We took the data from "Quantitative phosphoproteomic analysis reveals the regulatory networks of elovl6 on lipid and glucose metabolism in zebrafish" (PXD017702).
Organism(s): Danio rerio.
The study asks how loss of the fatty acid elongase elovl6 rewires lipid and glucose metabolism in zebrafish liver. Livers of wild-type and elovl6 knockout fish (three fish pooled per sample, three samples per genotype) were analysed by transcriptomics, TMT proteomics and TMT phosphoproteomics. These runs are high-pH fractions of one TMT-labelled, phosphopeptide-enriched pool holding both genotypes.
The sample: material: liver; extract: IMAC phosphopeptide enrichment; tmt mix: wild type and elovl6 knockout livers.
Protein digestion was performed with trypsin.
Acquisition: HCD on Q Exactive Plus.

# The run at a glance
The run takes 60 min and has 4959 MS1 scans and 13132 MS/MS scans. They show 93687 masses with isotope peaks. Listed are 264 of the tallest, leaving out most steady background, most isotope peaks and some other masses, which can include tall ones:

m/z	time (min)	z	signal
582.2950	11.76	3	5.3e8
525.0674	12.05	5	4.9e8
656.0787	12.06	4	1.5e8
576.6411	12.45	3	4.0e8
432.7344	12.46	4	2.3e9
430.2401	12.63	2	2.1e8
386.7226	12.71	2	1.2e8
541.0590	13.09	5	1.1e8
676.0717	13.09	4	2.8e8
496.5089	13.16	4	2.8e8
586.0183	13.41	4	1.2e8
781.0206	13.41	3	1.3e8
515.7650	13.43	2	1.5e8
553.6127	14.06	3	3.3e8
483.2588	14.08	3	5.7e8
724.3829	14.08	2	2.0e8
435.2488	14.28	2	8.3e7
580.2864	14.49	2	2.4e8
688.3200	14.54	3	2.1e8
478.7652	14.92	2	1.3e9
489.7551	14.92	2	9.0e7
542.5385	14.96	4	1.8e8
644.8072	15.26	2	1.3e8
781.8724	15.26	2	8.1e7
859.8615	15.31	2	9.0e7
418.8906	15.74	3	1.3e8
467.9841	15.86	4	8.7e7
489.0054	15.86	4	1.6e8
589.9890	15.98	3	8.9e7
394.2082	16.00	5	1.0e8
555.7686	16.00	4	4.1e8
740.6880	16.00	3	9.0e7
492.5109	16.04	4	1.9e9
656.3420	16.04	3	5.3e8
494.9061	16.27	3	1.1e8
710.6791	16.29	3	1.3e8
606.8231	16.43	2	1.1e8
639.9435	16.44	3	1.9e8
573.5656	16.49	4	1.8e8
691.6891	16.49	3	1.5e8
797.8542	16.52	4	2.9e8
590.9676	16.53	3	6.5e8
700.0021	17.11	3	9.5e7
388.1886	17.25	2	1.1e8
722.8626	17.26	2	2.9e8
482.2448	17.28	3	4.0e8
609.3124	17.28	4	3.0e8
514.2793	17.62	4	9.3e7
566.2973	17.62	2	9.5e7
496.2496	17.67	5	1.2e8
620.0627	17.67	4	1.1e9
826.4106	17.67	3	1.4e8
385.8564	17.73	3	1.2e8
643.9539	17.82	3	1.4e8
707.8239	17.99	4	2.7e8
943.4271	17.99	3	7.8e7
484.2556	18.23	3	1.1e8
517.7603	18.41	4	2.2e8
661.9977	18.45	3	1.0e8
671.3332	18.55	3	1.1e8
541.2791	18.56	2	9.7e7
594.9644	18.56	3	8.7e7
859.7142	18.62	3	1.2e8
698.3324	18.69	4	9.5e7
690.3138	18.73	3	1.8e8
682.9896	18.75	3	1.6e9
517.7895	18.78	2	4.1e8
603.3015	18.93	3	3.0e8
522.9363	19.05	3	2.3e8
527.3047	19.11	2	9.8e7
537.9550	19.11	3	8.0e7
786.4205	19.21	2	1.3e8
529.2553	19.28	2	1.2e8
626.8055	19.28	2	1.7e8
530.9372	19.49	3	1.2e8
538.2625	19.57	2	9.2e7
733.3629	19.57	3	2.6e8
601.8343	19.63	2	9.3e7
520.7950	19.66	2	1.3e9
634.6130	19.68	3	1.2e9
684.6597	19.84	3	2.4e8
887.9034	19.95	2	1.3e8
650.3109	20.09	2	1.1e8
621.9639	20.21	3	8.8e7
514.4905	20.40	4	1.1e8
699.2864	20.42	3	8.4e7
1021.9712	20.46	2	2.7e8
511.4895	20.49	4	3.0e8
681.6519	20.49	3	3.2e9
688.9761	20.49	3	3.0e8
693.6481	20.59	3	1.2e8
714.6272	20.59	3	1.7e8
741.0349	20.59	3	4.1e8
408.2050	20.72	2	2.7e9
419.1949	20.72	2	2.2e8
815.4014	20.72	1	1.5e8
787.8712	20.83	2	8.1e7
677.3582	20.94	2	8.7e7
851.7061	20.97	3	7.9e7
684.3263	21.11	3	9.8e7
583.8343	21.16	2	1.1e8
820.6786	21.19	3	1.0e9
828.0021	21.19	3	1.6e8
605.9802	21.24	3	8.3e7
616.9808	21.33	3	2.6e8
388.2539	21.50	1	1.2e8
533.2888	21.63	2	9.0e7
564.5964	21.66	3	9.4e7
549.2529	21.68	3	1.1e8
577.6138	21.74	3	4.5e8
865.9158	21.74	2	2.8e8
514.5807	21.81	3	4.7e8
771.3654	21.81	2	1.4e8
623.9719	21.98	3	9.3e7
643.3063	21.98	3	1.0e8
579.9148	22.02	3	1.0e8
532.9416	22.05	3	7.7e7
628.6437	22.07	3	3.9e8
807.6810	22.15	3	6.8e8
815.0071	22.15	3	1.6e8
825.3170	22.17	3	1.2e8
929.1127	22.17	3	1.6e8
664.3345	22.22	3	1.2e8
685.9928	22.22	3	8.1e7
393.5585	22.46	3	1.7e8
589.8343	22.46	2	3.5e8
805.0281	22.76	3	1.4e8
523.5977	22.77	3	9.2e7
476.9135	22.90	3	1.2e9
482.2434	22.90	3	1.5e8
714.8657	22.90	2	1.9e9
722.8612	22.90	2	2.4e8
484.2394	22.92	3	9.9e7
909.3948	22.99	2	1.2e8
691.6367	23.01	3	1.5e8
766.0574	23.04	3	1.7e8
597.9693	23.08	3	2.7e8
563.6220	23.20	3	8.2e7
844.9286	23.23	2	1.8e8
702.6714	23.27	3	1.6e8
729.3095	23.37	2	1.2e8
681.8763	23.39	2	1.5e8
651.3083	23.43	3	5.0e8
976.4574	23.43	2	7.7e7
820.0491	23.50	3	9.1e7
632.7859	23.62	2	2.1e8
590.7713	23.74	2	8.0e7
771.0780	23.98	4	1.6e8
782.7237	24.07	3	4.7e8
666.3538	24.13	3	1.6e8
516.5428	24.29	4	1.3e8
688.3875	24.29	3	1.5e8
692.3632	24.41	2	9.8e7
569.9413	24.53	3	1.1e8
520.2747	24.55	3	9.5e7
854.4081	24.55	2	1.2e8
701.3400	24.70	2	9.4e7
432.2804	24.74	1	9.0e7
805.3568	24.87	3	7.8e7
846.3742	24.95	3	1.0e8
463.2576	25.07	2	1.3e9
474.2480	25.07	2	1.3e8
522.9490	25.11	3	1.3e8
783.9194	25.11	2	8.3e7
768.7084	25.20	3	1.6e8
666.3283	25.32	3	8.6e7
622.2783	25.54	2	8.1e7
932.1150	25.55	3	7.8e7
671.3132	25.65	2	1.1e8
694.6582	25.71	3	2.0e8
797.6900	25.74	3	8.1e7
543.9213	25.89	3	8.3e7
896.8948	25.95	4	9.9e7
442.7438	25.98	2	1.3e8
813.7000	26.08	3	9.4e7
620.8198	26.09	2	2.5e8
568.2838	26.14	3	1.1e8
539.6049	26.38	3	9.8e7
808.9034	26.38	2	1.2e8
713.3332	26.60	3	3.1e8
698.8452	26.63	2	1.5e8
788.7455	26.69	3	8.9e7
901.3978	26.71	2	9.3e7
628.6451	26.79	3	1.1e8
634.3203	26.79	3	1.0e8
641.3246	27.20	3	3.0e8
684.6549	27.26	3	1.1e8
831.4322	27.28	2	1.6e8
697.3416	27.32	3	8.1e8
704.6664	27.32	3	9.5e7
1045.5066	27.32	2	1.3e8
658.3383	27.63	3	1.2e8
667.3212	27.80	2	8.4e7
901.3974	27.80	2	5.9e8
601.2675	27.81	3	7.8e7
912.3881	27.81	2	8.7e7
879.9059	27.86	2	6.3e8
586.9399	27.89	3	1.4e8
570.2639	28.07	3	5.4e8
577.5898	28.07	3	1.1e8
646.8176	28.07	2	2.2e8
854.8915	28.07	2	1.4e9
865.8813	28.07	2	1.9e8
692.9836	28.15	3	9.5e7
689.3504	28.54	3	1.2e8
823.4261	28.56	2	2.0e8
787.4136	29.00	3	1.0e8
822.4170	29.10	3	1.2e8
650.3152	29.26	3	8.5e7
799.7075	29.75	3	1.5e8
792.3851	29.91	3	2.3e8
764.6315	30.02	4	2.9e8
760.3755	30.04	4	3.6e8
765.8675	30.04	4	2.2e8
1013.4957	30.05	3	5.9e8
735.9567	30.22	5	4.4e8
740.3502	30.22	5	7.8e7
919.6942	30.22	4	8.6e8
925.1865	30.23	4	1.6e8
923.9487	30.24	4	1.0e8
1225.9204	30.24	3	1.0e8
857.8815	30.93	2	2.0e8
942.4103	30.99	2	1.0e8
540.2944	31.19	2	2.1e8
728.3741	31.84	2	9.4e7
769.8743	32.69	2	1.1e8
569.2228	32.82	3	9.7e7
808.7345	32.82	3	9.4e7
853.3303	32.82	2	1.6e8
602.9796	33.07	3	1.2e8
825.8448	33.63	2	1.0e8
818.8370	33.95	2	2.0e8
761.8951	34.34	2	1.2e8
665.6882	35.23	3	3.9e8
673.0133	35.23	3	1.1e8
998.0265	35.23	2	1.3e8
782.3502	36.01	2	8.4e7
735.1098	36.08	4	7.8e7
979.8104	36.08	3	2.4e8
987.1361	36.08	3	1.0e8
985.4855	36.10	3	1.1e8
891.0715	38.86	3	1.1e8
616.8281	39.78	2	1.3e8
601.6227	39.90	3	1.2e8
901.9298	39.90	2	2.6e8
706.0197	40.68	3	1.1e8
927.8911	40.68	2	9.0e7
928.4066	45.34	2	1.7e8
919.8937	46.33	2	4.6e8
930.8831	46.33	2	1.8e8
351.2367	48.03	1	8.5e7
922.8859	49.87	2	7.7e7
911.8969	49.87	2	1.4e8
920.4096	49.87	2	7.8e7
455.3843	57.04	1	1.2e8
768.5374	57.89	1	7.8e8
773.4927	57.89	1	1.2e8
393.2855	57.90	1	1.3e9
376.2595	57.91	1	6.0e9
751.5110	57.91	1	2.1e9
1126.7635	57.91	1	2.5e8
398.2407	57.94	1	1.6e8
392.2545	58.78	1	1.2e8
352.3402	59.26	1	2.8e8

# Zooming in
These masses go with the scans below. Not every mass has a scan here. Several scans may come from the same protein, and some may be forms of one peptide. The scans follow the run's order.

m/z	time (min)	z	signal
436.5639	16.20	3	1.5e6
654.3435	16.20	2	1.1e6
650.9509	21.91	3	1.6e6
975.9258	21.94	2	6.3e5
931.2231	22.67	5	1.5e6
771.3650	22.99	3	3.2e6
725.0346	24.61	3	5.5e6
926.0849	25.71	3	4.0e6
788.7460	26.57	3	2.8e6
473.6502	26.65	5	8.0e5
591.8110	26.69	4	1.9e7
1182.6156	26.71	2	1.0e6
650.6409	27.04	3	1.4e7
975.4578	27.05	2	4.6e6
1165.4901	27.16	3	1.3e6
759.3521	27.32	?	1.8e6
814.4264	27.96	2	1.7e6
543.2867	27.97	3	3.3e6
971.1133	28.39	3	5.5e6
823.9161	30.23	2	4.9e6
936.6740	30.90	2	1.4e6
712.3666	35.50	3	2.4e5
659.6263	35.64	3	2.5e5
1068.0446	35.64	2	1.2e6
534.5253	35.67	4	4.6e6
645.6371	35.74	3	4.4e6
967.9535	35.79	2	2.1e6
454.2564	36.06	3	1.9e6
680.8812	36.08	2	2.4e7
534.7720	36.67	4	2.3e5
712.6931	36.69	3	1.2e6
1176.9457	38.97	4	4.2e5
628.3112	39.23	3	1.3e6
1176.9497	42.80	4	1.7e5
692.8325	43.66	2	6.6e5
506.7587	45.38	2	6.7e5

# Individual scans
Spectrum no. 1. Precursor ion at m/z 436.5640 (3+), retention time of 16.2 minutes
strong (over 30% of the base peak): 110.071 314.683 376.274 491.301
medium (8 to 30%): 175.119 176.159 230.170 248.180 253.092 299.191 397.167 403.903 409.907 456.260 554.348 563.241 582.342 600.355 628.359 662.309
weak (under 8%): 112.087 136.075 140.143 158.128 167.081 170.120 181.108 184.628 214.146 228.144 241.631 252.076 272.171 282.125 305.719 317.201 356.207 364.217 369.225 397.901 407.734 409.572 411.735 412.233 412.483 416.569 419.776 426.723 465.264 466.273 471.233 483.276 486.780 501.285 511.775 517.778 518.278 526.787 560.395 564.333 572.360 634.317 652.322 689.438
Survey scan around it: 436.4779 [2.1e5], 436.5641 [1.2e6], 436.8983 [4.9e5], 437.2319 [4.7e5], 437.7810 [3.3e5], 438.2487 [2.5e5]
Matched peaks: 376.274 is y1 +K(tmt) | 491.301 is y2 +D | 628.359 is y3 +H | 314.683 is y3²⁺ | 364.217 is y4²⁺ +V | 407.734 is y5²⁺ +S | 456.260 is y6²⁺ +P | 397.167 is b1 +(tmt)-S(ph) | 483.276 is b3-H3PO4 | 563.241 is b3-H2O | 582.342 is b4-H3PO4 | 662.309 is b4-H2O | 403.903 is prec-H3PO4³⁺ | 253.092 is internal HD | 110.071 is imm H | 230.170 is cleaved tag
First choice: (tmt)-S(ph)PSVHDK(tmt) (prob. 99%)

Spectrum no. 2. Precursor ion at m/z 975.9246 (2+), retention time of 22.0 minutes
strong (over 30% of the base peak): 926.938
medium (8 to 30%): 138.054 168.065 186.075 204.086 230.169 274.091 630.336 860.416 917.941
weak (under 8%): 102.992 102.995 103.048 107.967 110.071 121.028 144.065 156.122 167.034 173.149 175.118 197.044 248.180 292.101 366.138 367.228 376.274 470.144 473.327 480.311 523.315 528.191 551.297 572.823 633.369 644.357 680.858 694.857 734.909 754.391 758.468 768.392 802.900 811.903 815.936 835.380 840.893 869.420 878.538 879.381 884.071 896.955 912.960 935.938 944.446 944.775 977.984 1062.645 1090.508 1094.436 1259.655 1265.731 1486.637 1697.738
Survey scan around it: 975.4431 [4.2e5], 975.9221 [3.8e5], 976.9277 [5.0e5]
Matched peaks: 367.228 is b1 +(tmt)-H | 480.311 is b2 +L | 878.538 is b5 +IRE | 572.823 is b7²⁺ +HE | 1259.655 is b8 +D | 630.336 is b8²⁺ | 694.857 is b9²⁺ +E | 768.392 is b10²⁺ +F | 1486.637 is y12-H3PO4 | 802.900 is b11-H3PO4²⁺ | 860.416 is b12-H3PO4²⁺ | 926.938 is prec-H3PO4²⁺ | 110.071 is imm H | 230.169 is cleaved tag
First choice: (tmt)-HLIREHEDEFS(ph)DD (prob. 99%)

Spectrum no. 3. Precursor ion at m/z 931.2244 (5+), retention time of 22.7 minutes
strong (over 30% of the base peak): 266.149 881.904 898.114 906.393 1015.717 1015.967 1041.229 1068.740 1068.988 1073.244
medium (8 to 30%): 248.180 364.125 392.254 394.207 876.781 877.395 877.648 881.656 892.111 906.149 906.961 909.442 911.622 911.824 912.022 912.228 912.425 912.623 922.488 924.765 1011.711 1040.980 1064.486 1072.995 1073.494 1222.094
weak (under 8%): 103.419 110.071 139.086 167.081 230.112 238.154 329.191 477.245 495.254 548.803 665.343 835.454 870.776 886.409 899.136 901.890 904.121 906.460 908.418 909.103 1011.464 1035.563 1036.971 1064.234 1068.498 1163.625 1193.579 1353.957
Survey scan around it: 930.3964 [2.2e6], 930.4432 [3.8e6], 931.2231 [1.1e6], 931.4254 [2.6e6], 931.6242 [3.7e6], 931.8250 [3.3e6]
Matched peaks: 665.343 is y5 | 835.454 is y7 +GL | 922.488 is y8 +S | 1035.563 is y9 +I | 1163.625 is y10 +Q | 906.460 is y16²⁺ | 1193.579 is y21²⁺ | 1222.094 is y22²⁺ +G | 911.622 is prec-H3PO4⁵⁺ | 110.071 is imm H | 906.961 is y16²⁺ isotope | 911.824 is prec-H3PO4⁵⁺ isotope | 912.022 is prec-H3PO4⁵⁺ 2nd isotope | 912.228 is prec-H3PO4⁵⁺ 3rd isotope
First choice: (tmt)-SPVQT(ph)PSEAC(cam)SSC(cam)SPTSHGPEGYQPQGTHQQISGLHQQPR (prob. 45%); else (tmt)-S(ph)PVQTPSEAC(cam)SSC(cam)SPTSHGPEGYQPQGTHQQISGLHQQPR (prob. 10%)
The peaks do not settle the modification site.

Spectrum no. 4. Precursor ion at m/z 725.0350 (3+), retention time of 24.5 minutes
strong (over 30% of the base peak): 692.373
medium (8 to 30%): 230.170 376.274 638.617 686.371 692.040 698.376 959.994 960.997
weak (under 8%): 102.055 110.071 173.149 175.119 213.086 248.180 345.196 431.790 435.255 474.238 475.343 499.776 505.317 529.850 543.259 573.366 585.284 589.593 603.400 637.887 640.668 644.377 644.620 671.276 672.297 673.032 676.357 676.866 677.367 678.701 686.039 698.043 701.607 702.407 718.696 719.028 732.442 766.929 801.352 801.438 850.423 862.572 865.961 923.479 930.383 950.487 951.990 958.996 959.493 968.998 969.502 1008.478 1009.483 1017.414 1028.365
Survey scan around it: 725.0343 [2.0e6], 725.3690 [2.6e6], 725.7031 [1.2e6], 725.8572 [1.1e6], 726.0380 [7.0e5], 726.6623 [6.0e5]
Matched peaks: 376.274 is y1 +K(tmt) | 505.317 is y2 +E | 862.572 is y3 +K(tmt) | 431.790 is y3²⁺ | 529.850 is y5²⁺ +PV | 573.366 is y6²⁺ +S | 637.887 is y7²⁺ +E | 702.407 is y8²⁺ +E | 766.929 is y9²⁺ +E | 850.423 is y10²⁺ +S(ph) | 345.196 is b1 +(tmt)-D | 474.238 is b2 +E | 1028.365 is b6 | 801.438 is y10-H3PO4²⁺ | 865.961 is y11-H3PO4²⁺ | 543.259 is b3-H3PO4 | 672.297 is b4-H3PO4 | 930.383 is b6-H3PO4 | 1017.414 is b7-H3PO4 | 692.373 is prec-H3PO4³⁺ | 719.028 is prec-H2O³⁺ | 102.055 is imm E | 230.170 is cleaved tag
First choice: (tmt)-DES(ph)EEESPVK(tmt)EK(tmt) (prob. 99%)

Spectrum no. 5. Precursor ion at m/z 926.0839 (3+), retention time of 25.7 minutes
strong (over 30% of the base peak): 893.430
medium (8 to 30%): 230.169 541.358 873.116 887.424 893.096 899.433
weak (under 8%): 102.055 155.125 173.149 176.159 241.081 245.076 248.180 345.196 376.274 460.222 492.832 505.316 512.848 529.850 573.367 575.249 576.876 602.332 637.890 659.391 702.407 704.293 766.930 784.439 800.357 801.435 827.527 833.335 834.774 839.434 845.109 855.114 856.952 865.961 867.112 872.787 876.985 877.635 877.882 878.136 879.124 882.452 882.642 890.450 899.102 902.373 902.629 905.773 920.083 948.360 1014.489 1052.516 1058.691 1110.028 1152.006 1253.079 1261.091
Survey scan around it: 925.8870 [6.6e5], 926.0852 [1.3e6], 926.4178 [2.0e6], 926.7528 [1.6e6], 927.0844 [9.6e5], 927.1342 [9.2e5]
Against scan 4, the neutral mass is about 603.15 Da heavier. Recurring here: scan 4's b1, y1, y2, y5²⁺, y6²⁺, y7²⁺, y8²⁺ and y9²⁺.
Matched peaks: 376.274 is y1 +K(tmt) | 505.316 is y2 +E | 1058.691 is y5 +PVK(tmt) | 529.850 is y5²⁺ | 573.367 is y6²⁺ +S | 637.890 is y7²⁺ +E | 702.407 is y8²⁺ +E | 766.930 is y9²⁺ +E | 345.196 is b1 +(tmt)-D | 460.222 is b2 +D | 575.249 is b3 +D | 704.293 is b4 +E | 833.335 is b5 +E | 948.360 is b6 +D | 801.435 is y10-H3PO4²⁺ | 865.961 is y11-H3PO4²⁺ | 1052.516 is y14-H3PO4²⁺ | 1110.028 is y15-H3PO4²⁺ | 1152.006 is b16-H3PO4²⁺ | 893.430 is prec-H3PO4³⁺ | 920.083 is prec-H2O³⁺ | 245.076 is internal DE | 102.055 is imm E | 230.169 is cleaved tag
First choice: (tmt)-DDDEEDES(ph)EEESPVK(tmt)EK(tmt) (prob. 99%)

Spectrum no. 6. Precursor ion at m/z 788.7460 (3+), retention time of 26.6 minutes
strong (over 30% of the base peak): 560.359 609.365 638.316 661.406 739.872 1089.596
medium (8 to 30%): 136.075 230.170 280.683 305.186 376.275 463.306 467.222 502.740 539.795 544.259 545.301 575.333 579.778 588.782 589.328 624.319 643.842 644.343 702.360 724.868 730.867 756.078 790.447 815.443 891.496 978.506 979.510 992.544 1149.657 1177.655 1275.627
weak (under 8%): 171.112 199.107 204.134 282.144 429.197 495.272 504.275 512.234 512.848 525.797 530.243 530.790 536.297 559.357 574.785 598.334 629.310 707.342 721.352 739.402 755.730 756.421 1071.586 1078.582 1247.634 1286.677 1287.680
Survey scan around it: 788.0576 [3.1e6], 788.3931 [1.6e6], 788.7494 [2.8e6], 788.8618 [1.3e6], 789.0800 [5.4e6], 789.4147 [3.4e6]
Matched peaks: 376.275 is y1 +K(tmt) | 463.306 is y2 +S | 560.359 is y3 +P | 280.683 is y3²⁺ | 661.406 is y4 +T | 790.447 is y5 +E | 891.496 is y6 +T | 992.544 is y7 +T | 1089.596 is y8 +P | 545.301 is y8²⁺ | 707.342 is b4 | 467.222 is b6²⁺ +PE | 502.740 is b7²⁺ +A | 588.782 is b9²⁺ +TA | 1275.627 is b10 +V | 638.316 is b10²⁺ | 1071.586 is y8-H2O | 536.297 is y8-H2O²⁺ | 609.365 is b4-H3PO4 | 305.186 is b4-H3PO4²⁺ | 504.275 is b8-H3PO4²⁺ | 544.259 is b8-H2O²⁺ | 1078.582 is b9-H3PO4 | 539.795 is b9-H3PO4²⁺ | 579.778 is b9-H2O²⁺ | 1177.655 is b10-H3PO4 | 589.328 is b10-H3PO4²⁺ | 629.310 is b10-H2O²⁺ | 1247.634 is a10 | 756.078 is prec-H3PO4³⁺ | 171.112 is internal AV | 199.107 is internal PT | 429.197 is internal PTTE | 530.243 is internal PTTET | 230.170 is cleaved tag
First choice: (tmt)-RGPS(ph)PEATAVPTTETPSK(tmt) (prob. 99%)

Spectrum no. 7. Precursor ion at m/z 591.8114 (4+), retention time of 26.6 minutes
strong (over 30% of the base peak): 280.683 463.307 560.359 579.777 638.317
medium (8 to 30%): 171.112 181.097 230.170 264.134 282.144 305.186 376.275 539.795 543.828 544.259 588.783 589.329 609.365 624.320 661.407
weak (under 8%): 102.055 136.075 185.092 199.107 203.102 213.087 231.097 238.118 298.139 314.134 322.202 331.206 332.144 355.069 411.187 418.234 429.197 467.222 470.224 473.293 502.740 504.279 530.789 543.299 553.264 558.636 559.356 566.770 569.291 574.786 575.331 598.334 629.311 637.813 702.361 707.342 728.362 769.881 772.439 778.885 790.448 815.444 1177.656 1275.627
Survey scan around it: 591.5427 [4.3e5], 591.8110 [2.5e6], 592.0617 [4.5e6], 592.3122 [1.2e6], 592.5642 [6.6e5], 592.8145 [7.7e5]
The same neutral mass as scan 6, at another charge and at about the same time. The peaks in common include scan 6's b10, b10²⁺, y1, y2, y3, y3²⁺, y4 and y5.
Matched peaks: 376.275 is y1 +K(tmt) | 463.307 is y2 +S | 560.359 is y3 +P | 280.683 is y3²⁺ | 661.407 is y4 +T | 331.206 is y4²⁺ | 790.448 is y5 +E | 707.342 is b4 | 467.222 is b6²⁺ +PE | 502.740 is b7²⁺ +A | 553.264 is b8²⁺ +T | 588.783 is b9²⁺ +A | 1275.627 is b10 +V | 638.317 is b10²⁺ | 322.202 is y4-H2O²⁺ | 772.439 is y5-H2O | 609.365 is b4-H3PO4 | 305.186 is b4-H3PO4²⁺ | 418.234 is b6-H3PO4²⁺ | 504.279 is b8-H3PO4²⁺ | 544.259 is b8-H2O²⁺ | 539.795 is b9-H3PO4²⁺ | 579.777 is b9-H2O²⁺ | 1177.656 is b10-H3PO4 | 589.329 is b10-H3PO4²⁺ | 629.311 is b10-H2O²⁺ | 728.362 is b12-H2O²⁺ | 778.885 is b13-H2O²⁺ | 171.112 is internal AV | 181.097 is internal PT-H2O | 185.092 is internal PS | 199.107 is internal PT | 203.102 is internal TT | 213.087 is internal TE-H2O | 231.097 is internal TE | 298.139 is internal PEA | 314.134 is internal TTE-H2O | 332.144 is internal TTE | 429.197 is internal PTTE | 470.224 is internal PEATA | 569.291 is internal PEATAV | 102.055 is imm E | 230.170 is cleaved tag
First choice: (tmt)-RGPS(ph)PEATAVPTTETPSK(tmt) (prob. 99%)

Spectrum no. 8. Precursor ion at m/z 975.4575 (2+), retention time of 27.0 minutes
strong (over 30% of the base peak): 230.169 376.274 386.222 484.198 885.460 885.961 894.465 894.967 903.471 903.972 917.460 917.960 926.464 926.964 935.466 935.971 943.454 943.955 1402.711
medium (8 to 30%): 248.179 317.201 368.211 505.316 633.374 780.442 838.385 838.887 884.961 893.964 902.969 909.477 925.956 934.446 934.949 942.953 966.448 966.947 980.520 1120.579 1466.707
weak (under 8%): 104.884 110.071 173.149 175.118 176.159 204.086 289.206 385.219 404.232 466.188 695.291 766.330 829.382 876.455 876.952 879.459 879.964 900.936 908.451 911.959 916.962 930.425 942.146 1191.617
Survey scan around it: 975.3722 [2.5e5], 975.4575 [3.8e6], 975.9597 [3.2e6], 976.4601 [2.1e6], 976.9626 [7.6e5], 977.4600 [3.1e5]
Matched peaks: 376.274 is y1 +K(tmt) | 505.316 is y2 +E | 633.374 is y3 +Q | 780.442 is y4 +F | 909.477 is y5 +E | 980.520 is y6 +A | 1466.707 is y11 | 317.201 is b1 +(tmt)-S | 484.198 is b2 +S(ph) | 695.291 is b4 +PN | 766.330 is b5 +A | 1120.579 is y8-CH4SO | 1191.617 is y9-CH4SO | 1402.711 is y11-CH4SO | 386.222 is b2-H3PO4 | 466.188 is b2-H2O | 943.454 is b8-H3PO4 | 289.206 is a1 | 926.464 is prec-H3PO4²⁺ | 966.448 is prec-H2O²⁺ | 966.947 is prec-NH3²⁺ | 230.169 is cleaved tag | 926.964 is prec-H3PO4²⁺ isotope
First choice: (tmt)-SS(ph)PNAGM(ox)AEFQEK(tmt) (prob. 98%)

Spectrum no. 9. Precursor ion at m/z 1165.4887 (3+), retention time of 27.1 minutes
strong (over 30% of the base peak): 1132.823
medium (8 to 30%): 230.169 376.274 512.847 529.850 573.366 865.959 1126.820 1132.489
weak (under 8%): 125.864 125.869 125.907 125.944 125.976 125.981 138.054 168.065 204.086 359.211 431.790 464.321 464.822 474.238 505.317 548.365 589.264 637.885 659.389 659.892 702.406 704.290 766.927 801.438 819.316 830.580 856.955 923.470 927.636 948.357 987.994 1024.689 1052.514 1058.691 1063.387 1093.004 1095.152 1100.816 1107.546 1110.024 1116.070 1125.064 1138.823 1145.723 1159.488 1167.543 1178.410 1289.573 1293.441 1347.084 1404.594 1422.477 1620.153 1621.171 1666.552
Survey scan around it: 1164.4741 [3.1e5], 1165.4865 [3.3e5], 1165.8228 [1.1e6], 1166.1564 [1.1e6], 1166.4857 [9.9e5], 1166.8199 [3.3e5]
Compared with scan 5, this peptide measures about 718.21 Da heavier. Recurring here: scan 5's y1, y2, y5, y5²⁺, y6²⁺, y7²⁺, y8²⁺ and y9²⁺. Moved by the same mass: scan 5's b1 to 1063.387 (b7 here), b2 to 1178.410 (b8 here), b3 to 1293.441 (b9 here), b4 to 1422.477 (b10 here), b6 to 1666.552 (b12 here).
Matched peaks: 376.274 is y1 +K(tmt) | 505.317 is y2 +E | 431.790 is y3²⁺ +K(tmt) | 1058.691 is y5 +PV | 529.850 is y5²⁺ | 1145.723 is y6 +S | 573.366 is y6²⁺ | 637.885 is y7²⁺ +E | 702.406 is y8²⁺ +E | 766.927 is y9²⁺ +E | 359.211 is b1 +(tmt)-E | 474.238 is b2 +D | 589.264 is b3 +D | 704.290 is b4 +D | 819.316 is b5 +D | 948.357 is b6 +E | 1063.387 is b7 +D | 1178.410 is b8 +D | 1293.441 is b9 +D | 1422.477 is b10 +E | 1666.552 is b12 +ED | 801.438 is y10-H3PO4²⁺ | 865.959 is y11-H3PO4²⁺ | 923.470 is y12-H3PO4²⁺ | 987.994 is y13-H3PO4²⁺ | 1052.514 is y14-H3PO4²⁺ | 1110.024 is y15-H3PO4²⁺ | 1167.543 is y16-H3PO4²⁺ | 1289.573 is y18-H3PO4²⁺ | 1347.084 is y19-H3PO4²⁺ | 1404.594 is y20-H3PO4²⁺ | 1132.823 is prec-H3PO4³⁺ | 1159.488 is prec-H2O³⁺ | 230.169 is cleaved tag
First choice: (tmt)-EDDDDEDDDEEDES(ph)EEESPVK(tmt)EK(tmt) (prob. 99%)

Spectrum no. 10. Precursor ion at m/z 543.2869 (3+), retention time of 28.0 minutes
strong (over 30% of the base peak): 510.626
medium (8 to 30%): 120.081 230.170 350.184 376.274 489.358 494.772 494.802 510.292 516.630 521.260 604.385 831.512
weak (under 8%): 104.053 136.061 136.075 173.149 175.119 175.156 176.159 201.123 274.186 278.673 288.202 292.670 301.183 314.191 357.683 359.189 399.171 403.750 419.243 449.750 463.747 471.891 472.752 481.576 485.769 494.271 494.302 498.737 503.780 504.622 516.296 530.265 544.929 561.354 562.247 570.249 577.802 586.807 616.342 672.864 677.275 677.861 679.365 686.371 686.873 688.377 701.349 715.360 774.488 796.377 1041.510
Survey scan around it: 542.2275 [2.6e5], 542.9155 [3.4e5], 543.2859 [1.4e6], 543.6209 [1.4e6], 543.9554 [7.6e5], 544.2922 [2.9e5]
Matched peaks: 376.274 is y1 +K(tmt) | 489.358 is y2 +L | 604.385 is y3 +D | 774.488 is y5 +GL | 831.512 is y6 +G | 616.342 is y9²⁺ +RED | 399.171 is b4²⁺ | 570.249 is b8²⁺ | 292.670 is b3-H3PO4²⁺ | 350.184 is b4-H3PO4²⁺ | 463.747 is b7-H3PO4²⁺ | 1041.510 is b8-H3PO4 | 521.260 is b8-H3PO4²⁺ | 577.802 is b9-H3PO4²⁺ | 510.626 is prec-H3PO4³⁺ | 230.170 is cleaved tag
First choice: (tmt)-S(ph)REDGGLDLK(tmt) (prob. 99%)

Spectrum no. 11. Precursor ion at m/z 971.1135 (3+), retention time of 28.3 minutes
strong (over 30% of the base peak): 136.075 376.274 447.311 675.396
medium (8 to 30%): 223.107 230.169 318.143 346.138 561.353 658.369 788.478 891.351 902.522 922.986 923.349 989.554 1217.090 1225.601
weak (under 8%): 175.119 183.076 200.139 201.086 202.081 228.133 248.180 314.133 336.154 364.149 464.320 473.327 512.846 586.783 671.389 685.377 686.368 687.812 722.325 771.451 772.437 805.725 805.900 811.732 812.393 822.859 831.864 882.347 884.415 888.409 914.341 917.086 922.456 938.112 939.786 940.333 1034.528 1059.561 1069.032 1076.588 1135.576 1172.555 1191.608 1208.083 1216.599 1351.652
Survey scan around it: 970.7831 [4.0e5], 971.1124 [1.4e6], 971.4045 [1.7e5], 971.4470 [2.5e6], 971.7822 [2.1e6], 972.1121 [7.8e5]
Matched peaks: 376.274 is y1 +K(tmt) | 447.311 is y2 +A | 561.353 is y3 +N | 675.396 is y4 +N | 788.478 is y5 +I | 902.522 is y6 +N | 989.554 is y7 +S | 1076.588 is y8 +S | 1191.608 is y9 +D | 201.086 is b2 +(ac)-AS | 364.149 is b3 +Y | 1034.528 is b7 | 1135.576 is b8 +T | 1351.652 is b10 +SE | 658.369 is y4-NH3 | 771.451 is y5-NH3 | 1059.561 is y8-NH3 | 1069.032 is y16-H3PO4²⁺ | 1225.601 is y19-H3PO4²⁺ | 183.076 is b2-H2O | 346.138 is b3-H2O | 336.154 is a3 | 200.139 is internal NI-CO | 202.081 is internal SN | 228.133 is internal NI | 314.133 is internal PTD | 671.389 is internal PTDK(tmt) | 772.437 is internal PTDK(tmt)T | 136.075 is imm Y | 230.169 is cleaved tag
First choice: (ac)-ASYPTDK(tmt)TSES(ph)DSDSSNINNAK(tmt) (prob. 55%); else (ac)-ASYPTDK(tmt)TSESDS(ph)DSSNINNAK(tmt) (prob. 35%); else (ac)-ASYPTDK(tmt)TS(ph)ESDSDSSNINNAK(tmt) (prob. 5%)
The peaks do not settle the modification site.

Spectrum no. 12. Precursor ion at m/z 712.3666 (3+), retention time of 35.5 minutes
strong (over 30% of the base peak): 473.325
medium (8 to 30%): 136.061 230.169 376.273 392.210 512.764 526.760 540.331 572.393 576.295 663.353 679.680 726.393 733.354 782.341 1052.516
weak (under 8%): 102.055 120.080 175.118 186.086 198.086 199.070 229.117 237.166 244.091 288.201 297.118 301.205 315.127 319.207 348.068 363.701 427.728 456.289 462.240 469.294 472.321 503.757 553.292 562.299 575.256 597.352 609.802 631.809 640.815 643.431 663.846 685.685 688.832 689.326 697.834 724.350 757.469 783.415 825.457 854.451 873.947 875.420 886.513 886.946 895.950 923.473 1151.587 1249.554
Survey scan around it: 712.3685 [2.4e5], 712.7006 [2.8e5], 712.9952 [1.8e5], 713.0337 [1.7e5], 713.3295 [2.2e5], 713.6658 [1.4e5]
Matched peaks: 376.273 is y1 +K(tmt) | 473.325 is y2 +P | 237.166 is y2²⁺ | 572.393 is y3 +V | 643.431 is y4 +A | 757.469 is y5 +N | 886.513 is y6 +E | 301.205 is b1 +(tmt)-A | 469.294 is b3 +PA | 540.331 is b4 +A | 597.352 is b5 +G | 726.393 is b6 +E | 783.415 is b7 +G | 854.451 is b8 +A | 1249.554 is b11 +S(ph)EV | 923.473 is b9-H3PO4 | 1052.516 is b10-H3PO4 | 1151.587 is b11-H3PO4 | 186.086 is internal NA | 229.117 is internal EV | 244.091 is internal EN | 297.118 is internal ENA-H2O | 315.127 is internal ENA | 102.055 is imm E | 230.169 is cleaved tag
First choice: (tmt)-APAAGEGAS(ph)EVENAVPK(tmt) (prob. 99%)

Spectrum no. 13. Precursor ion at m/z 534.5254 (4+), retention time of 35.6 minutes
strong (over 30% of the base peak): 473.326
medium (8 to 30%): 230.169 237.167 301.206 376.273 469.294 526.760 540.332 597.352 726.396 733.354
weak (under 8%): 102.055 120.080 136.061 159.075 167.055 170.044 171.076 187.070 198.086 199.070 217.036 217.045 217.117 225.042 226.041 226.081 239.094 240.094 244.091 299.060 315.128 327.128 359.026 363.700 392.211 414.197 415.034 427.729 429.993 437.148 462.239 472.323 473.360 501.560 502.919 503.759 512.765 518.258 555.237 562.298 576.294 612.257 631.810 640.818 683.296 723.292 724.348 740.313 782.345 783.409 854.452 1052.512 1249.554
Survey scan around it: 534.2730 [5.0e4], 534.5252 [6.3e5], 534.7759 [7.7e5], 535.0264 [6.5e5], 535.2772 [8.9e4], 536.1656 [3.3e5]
Same neutral mass as scan 12, at another charge and at about the same time. Shared peaks include scan 12's b5, b6, b7, b8, b11, y1, y2 and y2²⁺.
Matched peaks: 376.273 is y1 +K(tmt) | 473.326 is y2 +P | 237.167 is y2²⁺ | 301.206 is b1 +(tmt)-A | 469.294 is b3 +PA | 540.332 is b4 +A | 597.352 is b5 +G | 726.396 is b6 +E | 783.409 is b7 +G | 854.452 is b8 +A | 1249.554 is b11 +S(ph)EV | 1052.512 is b10-H3PO4 | 159.075 is internal GE-CO | 187.070 is internal GE | 226.081 is internal EN-H2O | 244.091 is internal EN | 315.128 is internal ENA | 414.197 is internal VENA | 102.055 is imm E | 230.169 is cleaved tag
First choice: (tmt)-APAAGEGAS(ph)EVENAVPK(tmt) (prob. 99%)

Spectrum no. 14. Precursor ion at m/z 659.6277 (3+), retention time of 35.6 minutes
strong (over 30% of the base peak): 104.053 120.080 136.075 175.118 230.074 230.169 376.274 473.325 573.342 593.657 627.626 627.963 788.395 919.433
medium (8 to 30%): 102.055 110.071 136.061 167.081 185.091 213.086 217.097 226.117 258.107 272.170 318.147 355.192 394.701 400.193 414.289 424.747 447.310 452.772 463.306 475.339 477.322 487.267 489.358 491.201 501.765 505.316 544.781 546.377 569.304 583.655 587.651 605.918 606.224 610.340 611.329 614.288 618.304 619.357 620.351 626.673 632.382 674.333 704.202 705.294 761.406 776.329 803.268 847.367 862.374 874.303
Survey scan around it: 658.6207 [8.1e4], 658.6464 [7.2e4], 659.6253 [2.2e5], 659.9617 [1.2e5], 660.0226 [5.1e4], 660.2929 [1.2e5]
Matched peaks: 175.118 is y1 +R | 704.202 is y5 | 803.268 is y6 +V | 874.303 is y7 +A | 788.395 is b5 | 919.433 is b6 +M | 491.201 is y4-H3PO4 | 606.224 is y5-H3PO4 | 705.294 is y6-H3PO4 | 776.329 is y7-H3PO4 | 847.367 is y8-H3PO4 | 102.055 is imm E | 104.053 is imm M | 230.169 is cleaved tag
First choice: (tmt)-ATQEEMLAAVDSC(cam)S(ph)R (prob. 60%); else (tmt)-ATQEEMLAAVDS(ph)C(cam)SR (prob. 40%)
The peaks do not settle the modification site.

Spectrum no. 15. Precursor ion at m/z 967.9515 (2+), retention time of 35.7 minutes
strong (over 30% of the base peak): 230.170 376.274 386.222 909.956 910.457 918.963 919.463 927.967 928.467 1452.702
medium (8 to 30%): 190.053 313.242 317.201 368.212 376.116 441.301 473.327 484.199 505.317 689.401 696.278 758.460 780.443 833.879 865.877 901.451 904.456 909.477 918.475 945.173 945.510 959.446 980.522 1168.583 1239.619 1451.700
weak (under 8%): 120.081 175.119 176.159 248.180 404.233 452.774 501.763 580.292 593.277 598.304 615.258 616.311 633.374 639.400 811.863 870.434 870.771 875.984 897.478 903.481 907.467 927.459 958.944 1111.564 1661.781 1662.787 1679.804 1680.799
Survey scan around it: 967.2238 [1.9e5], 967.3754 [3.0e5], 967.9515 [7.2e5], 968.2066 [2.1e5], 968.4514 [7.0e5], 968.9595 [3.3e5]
Compared with scan 8, the neutral mass is about 15.01 Da lighter. The peaks in common include that scan's b1, b2, y1, y2, y3, y4, y5 and y6. Moved by the same mass: that scan's y11 to 1451.700.
Matched peaks: 376.274 is y1 +K(tmt) | 505.317 is y2 +E | 633.374 is y3 +Q | 780.443 is y4 +F | 909.477 is y5 +E | 980.522 is y6 +A | 1111.564 is y7 +M | 1168.583 is y8 +G | 1239.619 is y9 +A | 1451.700 is y11 +PN(deam) | 317.201 is b1 +(tmt)-S | 484.199 is b2 +S(ph) | 696.278 is b4 +PN(deam) | 386.222 is b2-H3PO4 | 598.304 is b4-H3PO4 | 918.963 is prec-H3PO4²⁺ | 958.944 is prec-H2O²⁺ | 120.081 is imm F | 230.170 is cleaved tag | 919.463 is prec-H3PO4²⁺ isotope | 959.446 is prec-H2O²⁺ isotope | 1452.702 is y11 isotope
First choice: (tmt)-SS(ph)PN(deam)AGMAEFQEK(tmt) (prob. 90%)

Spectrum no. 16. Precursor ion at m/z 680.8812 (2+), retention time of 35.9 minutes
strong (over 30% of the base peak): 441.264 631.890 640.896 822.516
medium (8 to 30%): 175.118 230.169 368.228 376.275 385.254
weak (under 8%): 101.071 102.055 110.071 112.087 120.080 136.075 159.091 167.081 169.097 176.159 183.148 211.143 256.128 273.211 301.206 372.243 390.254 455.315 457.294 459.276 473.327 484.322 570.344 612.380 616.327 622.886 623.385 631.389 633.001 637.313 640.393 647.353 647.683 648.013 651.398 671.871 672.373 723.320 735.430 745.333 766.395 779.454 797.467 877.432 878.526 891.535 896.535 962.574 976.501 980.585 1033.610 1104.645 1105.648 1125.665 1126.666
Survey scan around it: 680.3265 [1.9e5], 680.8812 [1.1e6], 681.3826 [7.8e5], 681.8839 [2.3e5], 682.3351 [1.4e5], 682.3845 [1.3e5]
Matched peaks: 175.118 is y1 +R | 385.254 is y3 +PL | 484.322 is y4 +V | 612.380 is y5 +Q | 822.516 is y7 +PI | 301.206 is b1 +(tmt)-A | 372.243 is b2 +A | 877.432 is b6 | 976.501 is b7 +V | 368.228 is y3-NH3 | 891.535 is y8-H3PO4 | 962.574 is y9-H3PO4 | 441.264 is b3-H3PO4 | 651.398 is b5-H3PO4 | 779.454 is b6-H3PO4 | 878.526 is b7-H3PO4 | 273.211 is a1 | 631.890 is prec-H3PO4²⁺ | 671.871 is prec-H2O²⁺ | 183.148 is internal PI-CO | 211.143 is internal PI | 101.071 is imm Q | 112.087 is imm R-NH3 | 230.169 is cleaved tag | 672.373 is prec-H2O²⁺ isotope
First choice: (tmt)-AAS(ph)PIQVPLR (prob. 99%)

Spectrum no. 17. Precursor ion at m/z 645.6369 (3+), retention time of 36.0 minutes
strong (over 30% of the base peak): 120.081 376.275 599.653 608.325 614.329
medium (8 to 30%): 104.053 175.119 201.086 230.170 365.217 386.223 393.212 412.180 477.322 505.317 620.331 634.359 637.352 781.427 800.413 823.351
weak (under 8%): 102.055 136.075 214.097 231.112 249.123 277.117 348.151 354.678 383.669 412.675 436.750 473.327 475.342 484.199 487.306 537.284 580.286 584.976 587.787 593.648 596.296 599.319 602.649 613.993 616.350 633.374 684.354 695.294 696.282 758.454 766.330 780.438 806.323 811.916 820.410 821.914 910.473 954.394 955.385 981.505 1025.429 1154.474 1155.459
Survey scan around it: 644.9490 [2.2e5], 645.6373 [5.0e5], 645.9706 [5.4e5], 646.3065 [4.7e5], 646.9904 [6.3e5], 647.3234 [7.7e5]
The same neutral mass as scan 15, in a different charge state and at about the same time. A modification may sit on another residue here, which would move the fragments between the two sites. The peaks in common include that scan's b2, y1 and y2.
Matched peaks: 376.275 is y1 +K(tmt) | 505.317 is y2 +E | 634.359 is y3 +Q(deam) | 781.427 is y4 +F | 910.473 is y5 +E | 981.505 is y6 +A | 484.199 is b2 +(tmt)-SS(ph) | 695.294 is b4 +PN | 766.330 is b5 +A | 823.351 is b6 +G | 954.394 is b7 +M | 1025.429 is b8 +A | 1154.474 is b9 +E | 487.306 is y2-H2O | 616.350 is y3-H2O | 386.223 is b2-H3PO4 | 806.323 is b6-NH3 | 102.055 is imm E | 104.053 is imm M | 120.081 is imm F | 230.170 is cleaved tag
First choice: (tmt)-SS(ph)PNAGMAEFQ(deam)EK(tmt) (prob. 90%)

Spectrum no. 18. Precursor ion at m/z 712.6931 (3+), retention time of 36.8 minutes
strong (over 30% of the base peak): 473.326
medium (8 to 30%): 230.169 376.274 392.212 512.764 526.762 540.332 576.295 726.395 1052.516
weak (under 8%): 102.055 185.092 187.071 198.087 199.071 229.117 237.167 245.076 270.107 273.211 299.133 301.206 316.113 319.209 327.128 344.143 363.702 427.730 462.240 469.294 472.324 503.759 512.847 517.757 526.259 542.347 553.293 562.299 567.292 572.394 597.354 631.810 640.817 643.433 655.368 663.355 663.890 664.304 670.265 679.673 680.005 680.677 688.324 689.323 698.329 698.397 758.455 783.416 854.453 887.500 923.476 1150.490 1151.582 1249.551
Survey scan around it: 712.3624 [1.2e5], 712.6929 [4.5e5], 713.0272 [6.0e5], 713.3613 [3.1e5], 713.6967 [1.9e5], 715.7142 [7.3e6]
Against scan 12, the neutral mass is about 0.98 Da heavier. Recurring here: scan 12's b7, b8, b11, y1, y2, y2²⁺, y3 and y4. Shifted by that mass: that scan's y5 to 758.455, y6 to 887.500.
Matched peaks: 376.274 is y1 +K(tmt) | 473.326 is y2 +P | 237.167 is y2²⁺ | 572.394 is y3 +V | 643.433 is y4 +A | 758.455 is y5 +N(deam) | 887.500 is y6 +E | 301.206 is b1 +(tmt)-A | 469.294 is b3 +PA | 540.332 is b4 +A | 597.354 is b5 +G | 726.395 is b6 +E | 783.416 is b7 +G | 854.453 is b8 +A | 1150.490 is b10 +S(ph)E | 1249.551 is b11 +V | 923.476 is b9-H3PO4 | 1052.516 is b10-H3PO4 | 1151.582 is b11-H3PO4 | 273.211 is a1 | 698.397 is a6 | 187.071 is internal GE | 229.117 is internal EV | 245.076 is internal EN(deam) | 316.113 is internal EN(deam)A | 344.143 is internal VEN(deam) | 102.055 is imm E | 230.169 is cleaved tag
First choice: (tmt)-APAAGEGAS(ph)EVEN(deam)AVPK(tmt) (prob. 90%)

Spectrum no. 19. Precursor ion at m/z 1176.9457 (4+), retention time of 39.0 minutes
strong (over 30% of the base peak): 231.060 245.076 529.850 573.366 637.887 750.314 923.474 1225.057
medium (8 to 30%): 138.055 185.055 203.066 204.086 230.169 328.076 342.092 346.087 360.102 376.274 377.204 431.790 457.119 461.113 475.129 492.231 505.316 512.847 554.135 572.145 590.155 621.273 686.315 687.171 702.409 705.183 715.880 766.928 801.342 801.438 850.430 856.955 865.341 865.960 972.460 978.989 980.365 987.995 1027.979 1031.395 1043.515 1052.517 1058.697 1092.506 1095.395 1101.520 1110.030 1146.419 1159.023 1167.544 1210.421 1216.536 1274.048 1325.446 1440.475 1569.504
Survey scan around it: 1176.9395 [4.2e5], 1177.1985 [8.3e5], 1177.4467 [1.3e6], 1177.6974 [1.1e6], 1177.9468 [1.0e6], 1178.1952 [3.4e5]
Against scan 9, this peptide measures about 1210.31 Da heavier. The peaks in common include that scan's y2, y3²⁺, y5, y5²⁺, y6²⁺, y7²⁺, y8²⁺ and y9²⁺. Moved by the same mass: that scan's b1 to 1569.504 (b11 here).
Matched peaks: 376.274 is y1 +K(tmt) | 505.316 is y2 +E | 431.790 is y3²⁺ +K(tmt) | 1058.697 is y5 +PV | 529.850 is y5²⁺ | 573.366 is y6²⁺ +S | 637.887 is y7²⁺ +E | 702.409 is y8²⁺ +E | 766.928 is y9²⁺ +E | 850.430 is y10²⁺ +S(ph) | 972.460 is y12²⁺ +DE | 1159.023 is y15²⁺ +DEE | 1216.536 is y16²⁺ +D | 1274.048 is y17²⁺ +D | 377.204 is b1 +(tmt)-M(ox) | 492.231 is b2 +D | 621.273 is b3 +E | 750.314 is b4 +E | 865.341 is b5 +D | 980.365 is b6 +D | 1095.395 is b7 +D | 1210.421 is b8 +D | 1325.446 is b9 +D | 1440.475 is b10 +D | 1569.504 is b11 +E | 801.438 is y10-H3PO4²⁺ | 865.960 is y11-H3PO4²⁺ | 923.474 is y12-H3PO4²⁺ | 987.995 is y13-H3PO4²⁺ | 1027.979 is y13-H2O²⁺ | 1052.517 is y14-H3PO4²⁺ | 1092.506 is y14-H2O²⁺ | 1110.030 is y15-H3PO4²⁺ | 1167.544 is y16-H3PO4²⁺ | 1225.057 is y17-H3PO4²⁺ | 686.315 is b4-CH4SO | 801.342 is b5-CH4SO | 1031.395 is b7-CH4SO | 1146.419 is b8-CH4SO | 203.066 is internal DD-CO | 231.060 is internal DD | 245.076 is internal DE | 342.092 is internal EDD-H2O | 346.087 is internal DDD | 360.102 is internal EDD | 461.113 is internal DDDD | 475.129 is internal EDDD | 230.169 is cleaved tag
First choice: (tmt)-M(ox)DEEDDDDDDEDDDDEDDDEEDES(ph)EEESPVK(tmt)EK(tmt) (prob. 95%)

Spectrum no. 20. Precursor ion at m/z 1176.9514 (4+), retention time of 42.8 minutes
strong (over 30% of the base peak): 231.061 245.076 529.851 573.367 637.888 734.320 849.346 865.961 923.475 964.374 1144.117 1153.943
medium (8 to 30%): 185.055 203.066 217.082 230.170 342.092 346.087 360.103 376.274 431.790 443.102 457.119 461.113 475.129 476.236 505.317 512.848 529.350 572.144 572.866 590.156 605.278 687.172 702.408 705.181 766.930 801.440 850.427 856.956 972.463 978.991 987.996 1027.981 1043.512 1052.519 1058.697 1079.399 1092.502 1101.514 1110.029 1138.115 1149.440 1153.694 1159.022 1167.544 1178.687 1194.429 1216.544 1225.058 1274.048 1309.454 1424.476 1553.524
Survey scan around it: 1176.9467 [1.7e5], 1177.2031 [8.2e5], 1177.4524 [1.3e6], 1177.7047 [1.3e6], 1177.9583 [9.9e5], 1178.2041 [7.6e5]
The same precursor as scan 19, but 4 min later. The peaks in common include that scan's y6²⁺, y7²⁺, y8²⁺, y9²⁺, y10²⁺, y12²⁺, y15²⁺ and y17²⁺.
Matched peaks: 376.274 is y1 +K(tmt) | 505.317 is y2 +E | 431.790 is y3²⁺ +K(tmt) | 1058.697 is y5 +PV | 529.851 is y5²⁺ | 573.367 is y6²⁺ +S | 637.888 is y7²⁺ +E | 702.408 is y8²⁺ +E | 766.930 is y9²⁺ +E | 850.427 is y10²⁺ +S(ph) | 972.463 is y12²⁺ +DE | 1101.514 is y14²⁺ +EE | 1159.022 is y15²⁺ +D | 1274.048 is y17²⁺ +DD | 801.440 is y10-H3PO4²⁺ | 865.961 is y11-H3PO4²⁺ | 923.475 is y12-H3PO4²⁺ | 987.996 is y13-H3PO4²⁺ | 1027.981 is y13-H2O²⁺ | 1052.519 is y14-H3PO4²⁺ | 1092.502 is y14-H2O²⁺ | 1110.029 is y15-H3PO4²⁺ | 1167.544 is y16-H3PO4²⁺ | 1225.058 is y17-H3PO4²⁺ | 203.066 is internal DD-CO | 217.082 is internal ES | 231.061 is internal DD | 245.076 is internal DE | 342.092 is internal EDD-H2O | 346.087 is internal DDD | 360.103 is internal EDD | 461.113 is internal DDDD | 475.129 is internal EDDD | 230.170 is cleaved tag
First choice: (tmt)-M(ox)DEEDDDDDDEDDDDEDDDEEDES(ph)EEESPVK(tmt)EK(tmt) (prob. 85%)

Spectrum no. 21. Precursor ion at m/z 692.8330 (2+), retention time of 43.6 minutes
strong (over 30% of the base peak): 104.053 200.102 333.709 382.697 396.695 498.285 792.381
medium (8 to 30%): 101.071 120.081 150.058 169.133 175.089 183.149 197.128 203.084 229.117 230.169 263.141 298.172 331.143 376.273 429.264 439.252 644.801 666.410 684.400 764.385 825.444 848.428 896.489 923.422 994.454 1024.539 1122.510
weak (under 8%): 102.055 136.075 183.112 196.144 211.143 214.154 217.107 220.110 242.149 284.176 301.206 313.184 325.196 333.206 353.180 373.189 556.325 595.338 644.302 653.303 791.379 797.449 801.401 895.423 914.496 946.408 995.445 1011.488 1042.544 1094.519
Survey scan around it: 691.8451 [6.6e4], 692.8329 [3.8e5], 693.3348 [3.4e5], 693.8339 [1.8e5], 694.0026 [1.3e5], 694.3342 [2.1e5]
Matched peaks: 150.058 is y1 +M | 263.141 is y2 +I | 301.206 is b1 +(tmt)-A | 429.264 is b2 +Q | 792.381 is b5 +S(ph)PV | 923.422 is b6 +M | 994.454 is b7 +A | 1122.510 is b8 +Q | 373.189 is y3-H2O | 498.285 is b3-H3PO4 | 595.338 is b4-H3PO4 | 825.444 is b6-H3PO4 | 896.489 is b7-H3PO4 | 1024.539 is b8-H3PO4 | 764.385 is a5 | 895.423 is a6 | 1094.519 is a8 | 313.184 is internal AQI | 331.143 is internal MAQ | 101.071 is imm Q | 104.053 is imm M | 230.169 is cleaved tag
First choice: (tmt)-AQS(ph)PVMAQIM (prob. 99%)

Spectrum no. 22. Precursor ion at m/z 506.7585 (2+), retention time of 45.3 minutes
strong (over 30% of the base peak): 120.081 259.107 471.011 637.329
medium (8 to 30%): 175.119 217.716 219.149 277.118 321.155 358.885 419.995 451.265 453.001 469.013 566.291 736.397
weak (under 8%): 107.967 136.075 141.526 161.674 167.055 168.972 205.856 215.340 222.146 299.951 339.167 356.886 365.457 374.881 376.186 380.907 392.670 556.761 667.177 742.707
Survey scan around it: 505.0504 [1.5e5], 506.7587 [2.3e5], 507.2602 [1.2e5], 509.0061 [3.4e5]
Matched peaks: 175.119 is y1 +R | 451.265 is y3 +LY | 566.291 is y4 +D | 637.329 is y5 +A | 736.397 is y6 +V | 277.118 is b2 +(ac)-SF | 376.186 is b3 +V | 321.155 is y2-NH3 | 259.107 is b2-H2O | 120.081 is imm F | 136.075 is imm Y
First choice: (ac)-SFVADLYR (prob. 99%)

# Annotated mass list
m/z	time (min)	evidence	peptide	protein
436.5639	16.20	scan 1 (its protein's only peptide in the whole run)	(tmt)-S(ph)PSVHDK(tmt)	ankrd12 (rests on one peptide)
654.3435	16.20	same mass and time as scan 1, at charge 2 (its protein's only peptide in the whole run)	(tmt)-S(ph)PSVHDK(tmt)	ankrd12 (rests on one peptide)
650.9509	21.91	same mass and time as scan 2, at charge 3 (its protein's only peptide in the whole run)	(tmt)-HLIREHEDEFS(ph)DD	si:ch211-148l7.4 (rests on one peptide)
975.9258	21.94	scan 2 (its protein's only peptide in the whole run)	(tmt)-HLIREHEDEFS(ph)DD	si:ch211-148l7.4 (rests on one peptide)
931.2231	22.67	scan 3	(tmt)-SPVQT(ph)PSEAC(cam)SSC(cam)SPTSHGPEGYQPQGTHQQISGLHQQPR (only a guess)	bag3, if the peptide is right
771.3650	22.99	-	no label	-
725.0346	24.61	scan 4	(tmt)-DES(ph)EEESPVK(tmt)EK(tmt)	npm1a
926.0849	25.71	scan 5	(tmt)-DDDEEDES(ph)EEESPVK(tmt)EK(tmt)	npm1a
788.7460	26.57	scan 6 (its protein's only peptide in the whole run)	(tmt)-RGPS(ph)PEATAVPTTETPSK(tmt)	hbs1l (rests on one peptide)
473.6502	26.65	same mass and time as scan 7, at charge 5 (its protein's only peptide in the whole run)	(tmt)-RGPS(ph)PEATAVPTTETPSK(tmt)	hbs1l (rests on one peptide)
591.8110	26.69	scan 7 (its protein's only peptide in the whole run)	(tmt)-RGPS(ph)PEATAVPTTETPSK(tmt)	hbs1l (rests on one peptide)
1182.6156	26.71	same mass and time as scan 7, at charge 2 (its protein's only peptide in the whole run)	(tmt)-RGPS(ph)PEATAVPTTETPSK(tmt)	hbs1l (rests on one peptide)
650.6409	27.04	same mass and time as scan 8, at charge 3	(tmt)-SS(ph)PNAGM(ox)AEFQEK(tmt)	ugp2a
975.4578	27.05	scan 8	(tmt)-SS(ph)PNAGM(ox)AEFQEK(tmt)	ugp2a
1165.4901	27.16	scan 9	(tmt)-EDDDDEDDDEEDES(ph)EEESPVK(tmt)EK(tmt)	npm1a
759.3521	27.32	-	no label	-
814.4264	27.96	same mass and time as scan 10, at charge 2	(tmt)-S(ph)REDGGLDLK(tmt)	slc38a10
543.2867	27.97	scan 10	(tmt)-S(ph)REDGGLDLK(tmt)	slc38a10
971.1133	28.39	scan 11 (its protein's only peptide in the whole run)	(ac)-ASYPTDK(tmt)TSES(ph)DSDSSNINNAK(tmt) (site uncertain)	Uncharacterized protein isoform X1 (A0AC58G714) (rests on one peptide)
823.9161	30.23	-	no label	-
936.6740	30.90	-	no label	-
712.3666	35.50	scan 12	(tmt)-APAAGEGAS(ph)EVENAVPK(tmt)	slc38a10
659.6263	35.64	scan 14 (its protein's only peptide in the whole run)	(tmt)-ATQEEMLAAVDSC(cam)S(ph)R (site uncertain)	aldh6a1 (rests on one peptide)
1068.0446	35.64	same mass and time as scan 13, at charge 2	(tmt)-APAAGEGAS(ph)EVENAVPK(tmt)	slc38a10
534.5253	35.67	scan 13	(tmt)-APAAGEGAS(ph)EVENAVPK(tmt)	slc38a10
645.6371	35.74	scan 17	(tmt)-SS(ph)PNAGMAEFQ(deam)EK(tmt)	ugp2a
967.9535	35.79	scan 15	(tmt)-SS(ph)PN(deam)AGMAEFQEK(tmt)	ugp2a
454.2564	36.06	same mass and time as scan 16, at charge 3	(tmt)-AAS(ph)PIQVPLR	bag3
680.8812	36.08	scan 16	(tmt)-AAS(ph)PIQVPLR	bag3
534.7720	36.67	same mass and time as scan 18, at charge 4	(tmt)-APAAGEGAS(ph)EVEN(deam)AVPK(tmt)	slc38a10
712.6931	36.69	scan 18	(tmt)-APAAGEGAS(ph)EVEN(deam)AVPK(tmt)	slc38a10
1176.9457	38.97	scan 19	(tmt)-M(ox)DEEDDDDDDEDDDDEDDDEEDES(ph)EEESPVK(tmt)EK(tmt)	npm1a
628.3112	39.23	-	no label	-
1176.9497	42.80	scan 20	(tmt)-M(ox)DEEDDDDDDEDDDDEDDDEEDES(ph)EEESPVK(tmt)EK(tmt)	npm1a
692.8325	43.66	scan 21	(tmt)-AQS(ph)PVMAQIM	bag3
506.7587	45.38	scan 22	(ac)-SFVADLYR	ugp2a

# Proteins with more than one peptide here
- Scans 4, 5, 9, 19 and 20: 4 peptides of Nucleophosmin (npm1a, E7FCU0). These scans cover residues 152-184 of its 279 residues.
- Scans 8, 15, 17 and 22: 2 peptides of UTP--glucose-1-phosphate uridylyltransferase (ugp2a, B8JMZ1). These scans cover residues 2-22 of its 507 residues.
- Scans 10, 12, 13 and 18: 2 peptides of Solute carrier family 38 member 10 isoform X2 (slc38a10, A0A8M6Z226). These scans cover residues 738-754 and 1066-1075 of its 1132 residues.
- Scans 16 and 21: 2 peptides of BAG family molecular chaperone regulator 3 (bag3, A0A8M1N1F2). These scans cover residues 239-258 of its 480 residues. Scan 3 may belong here too.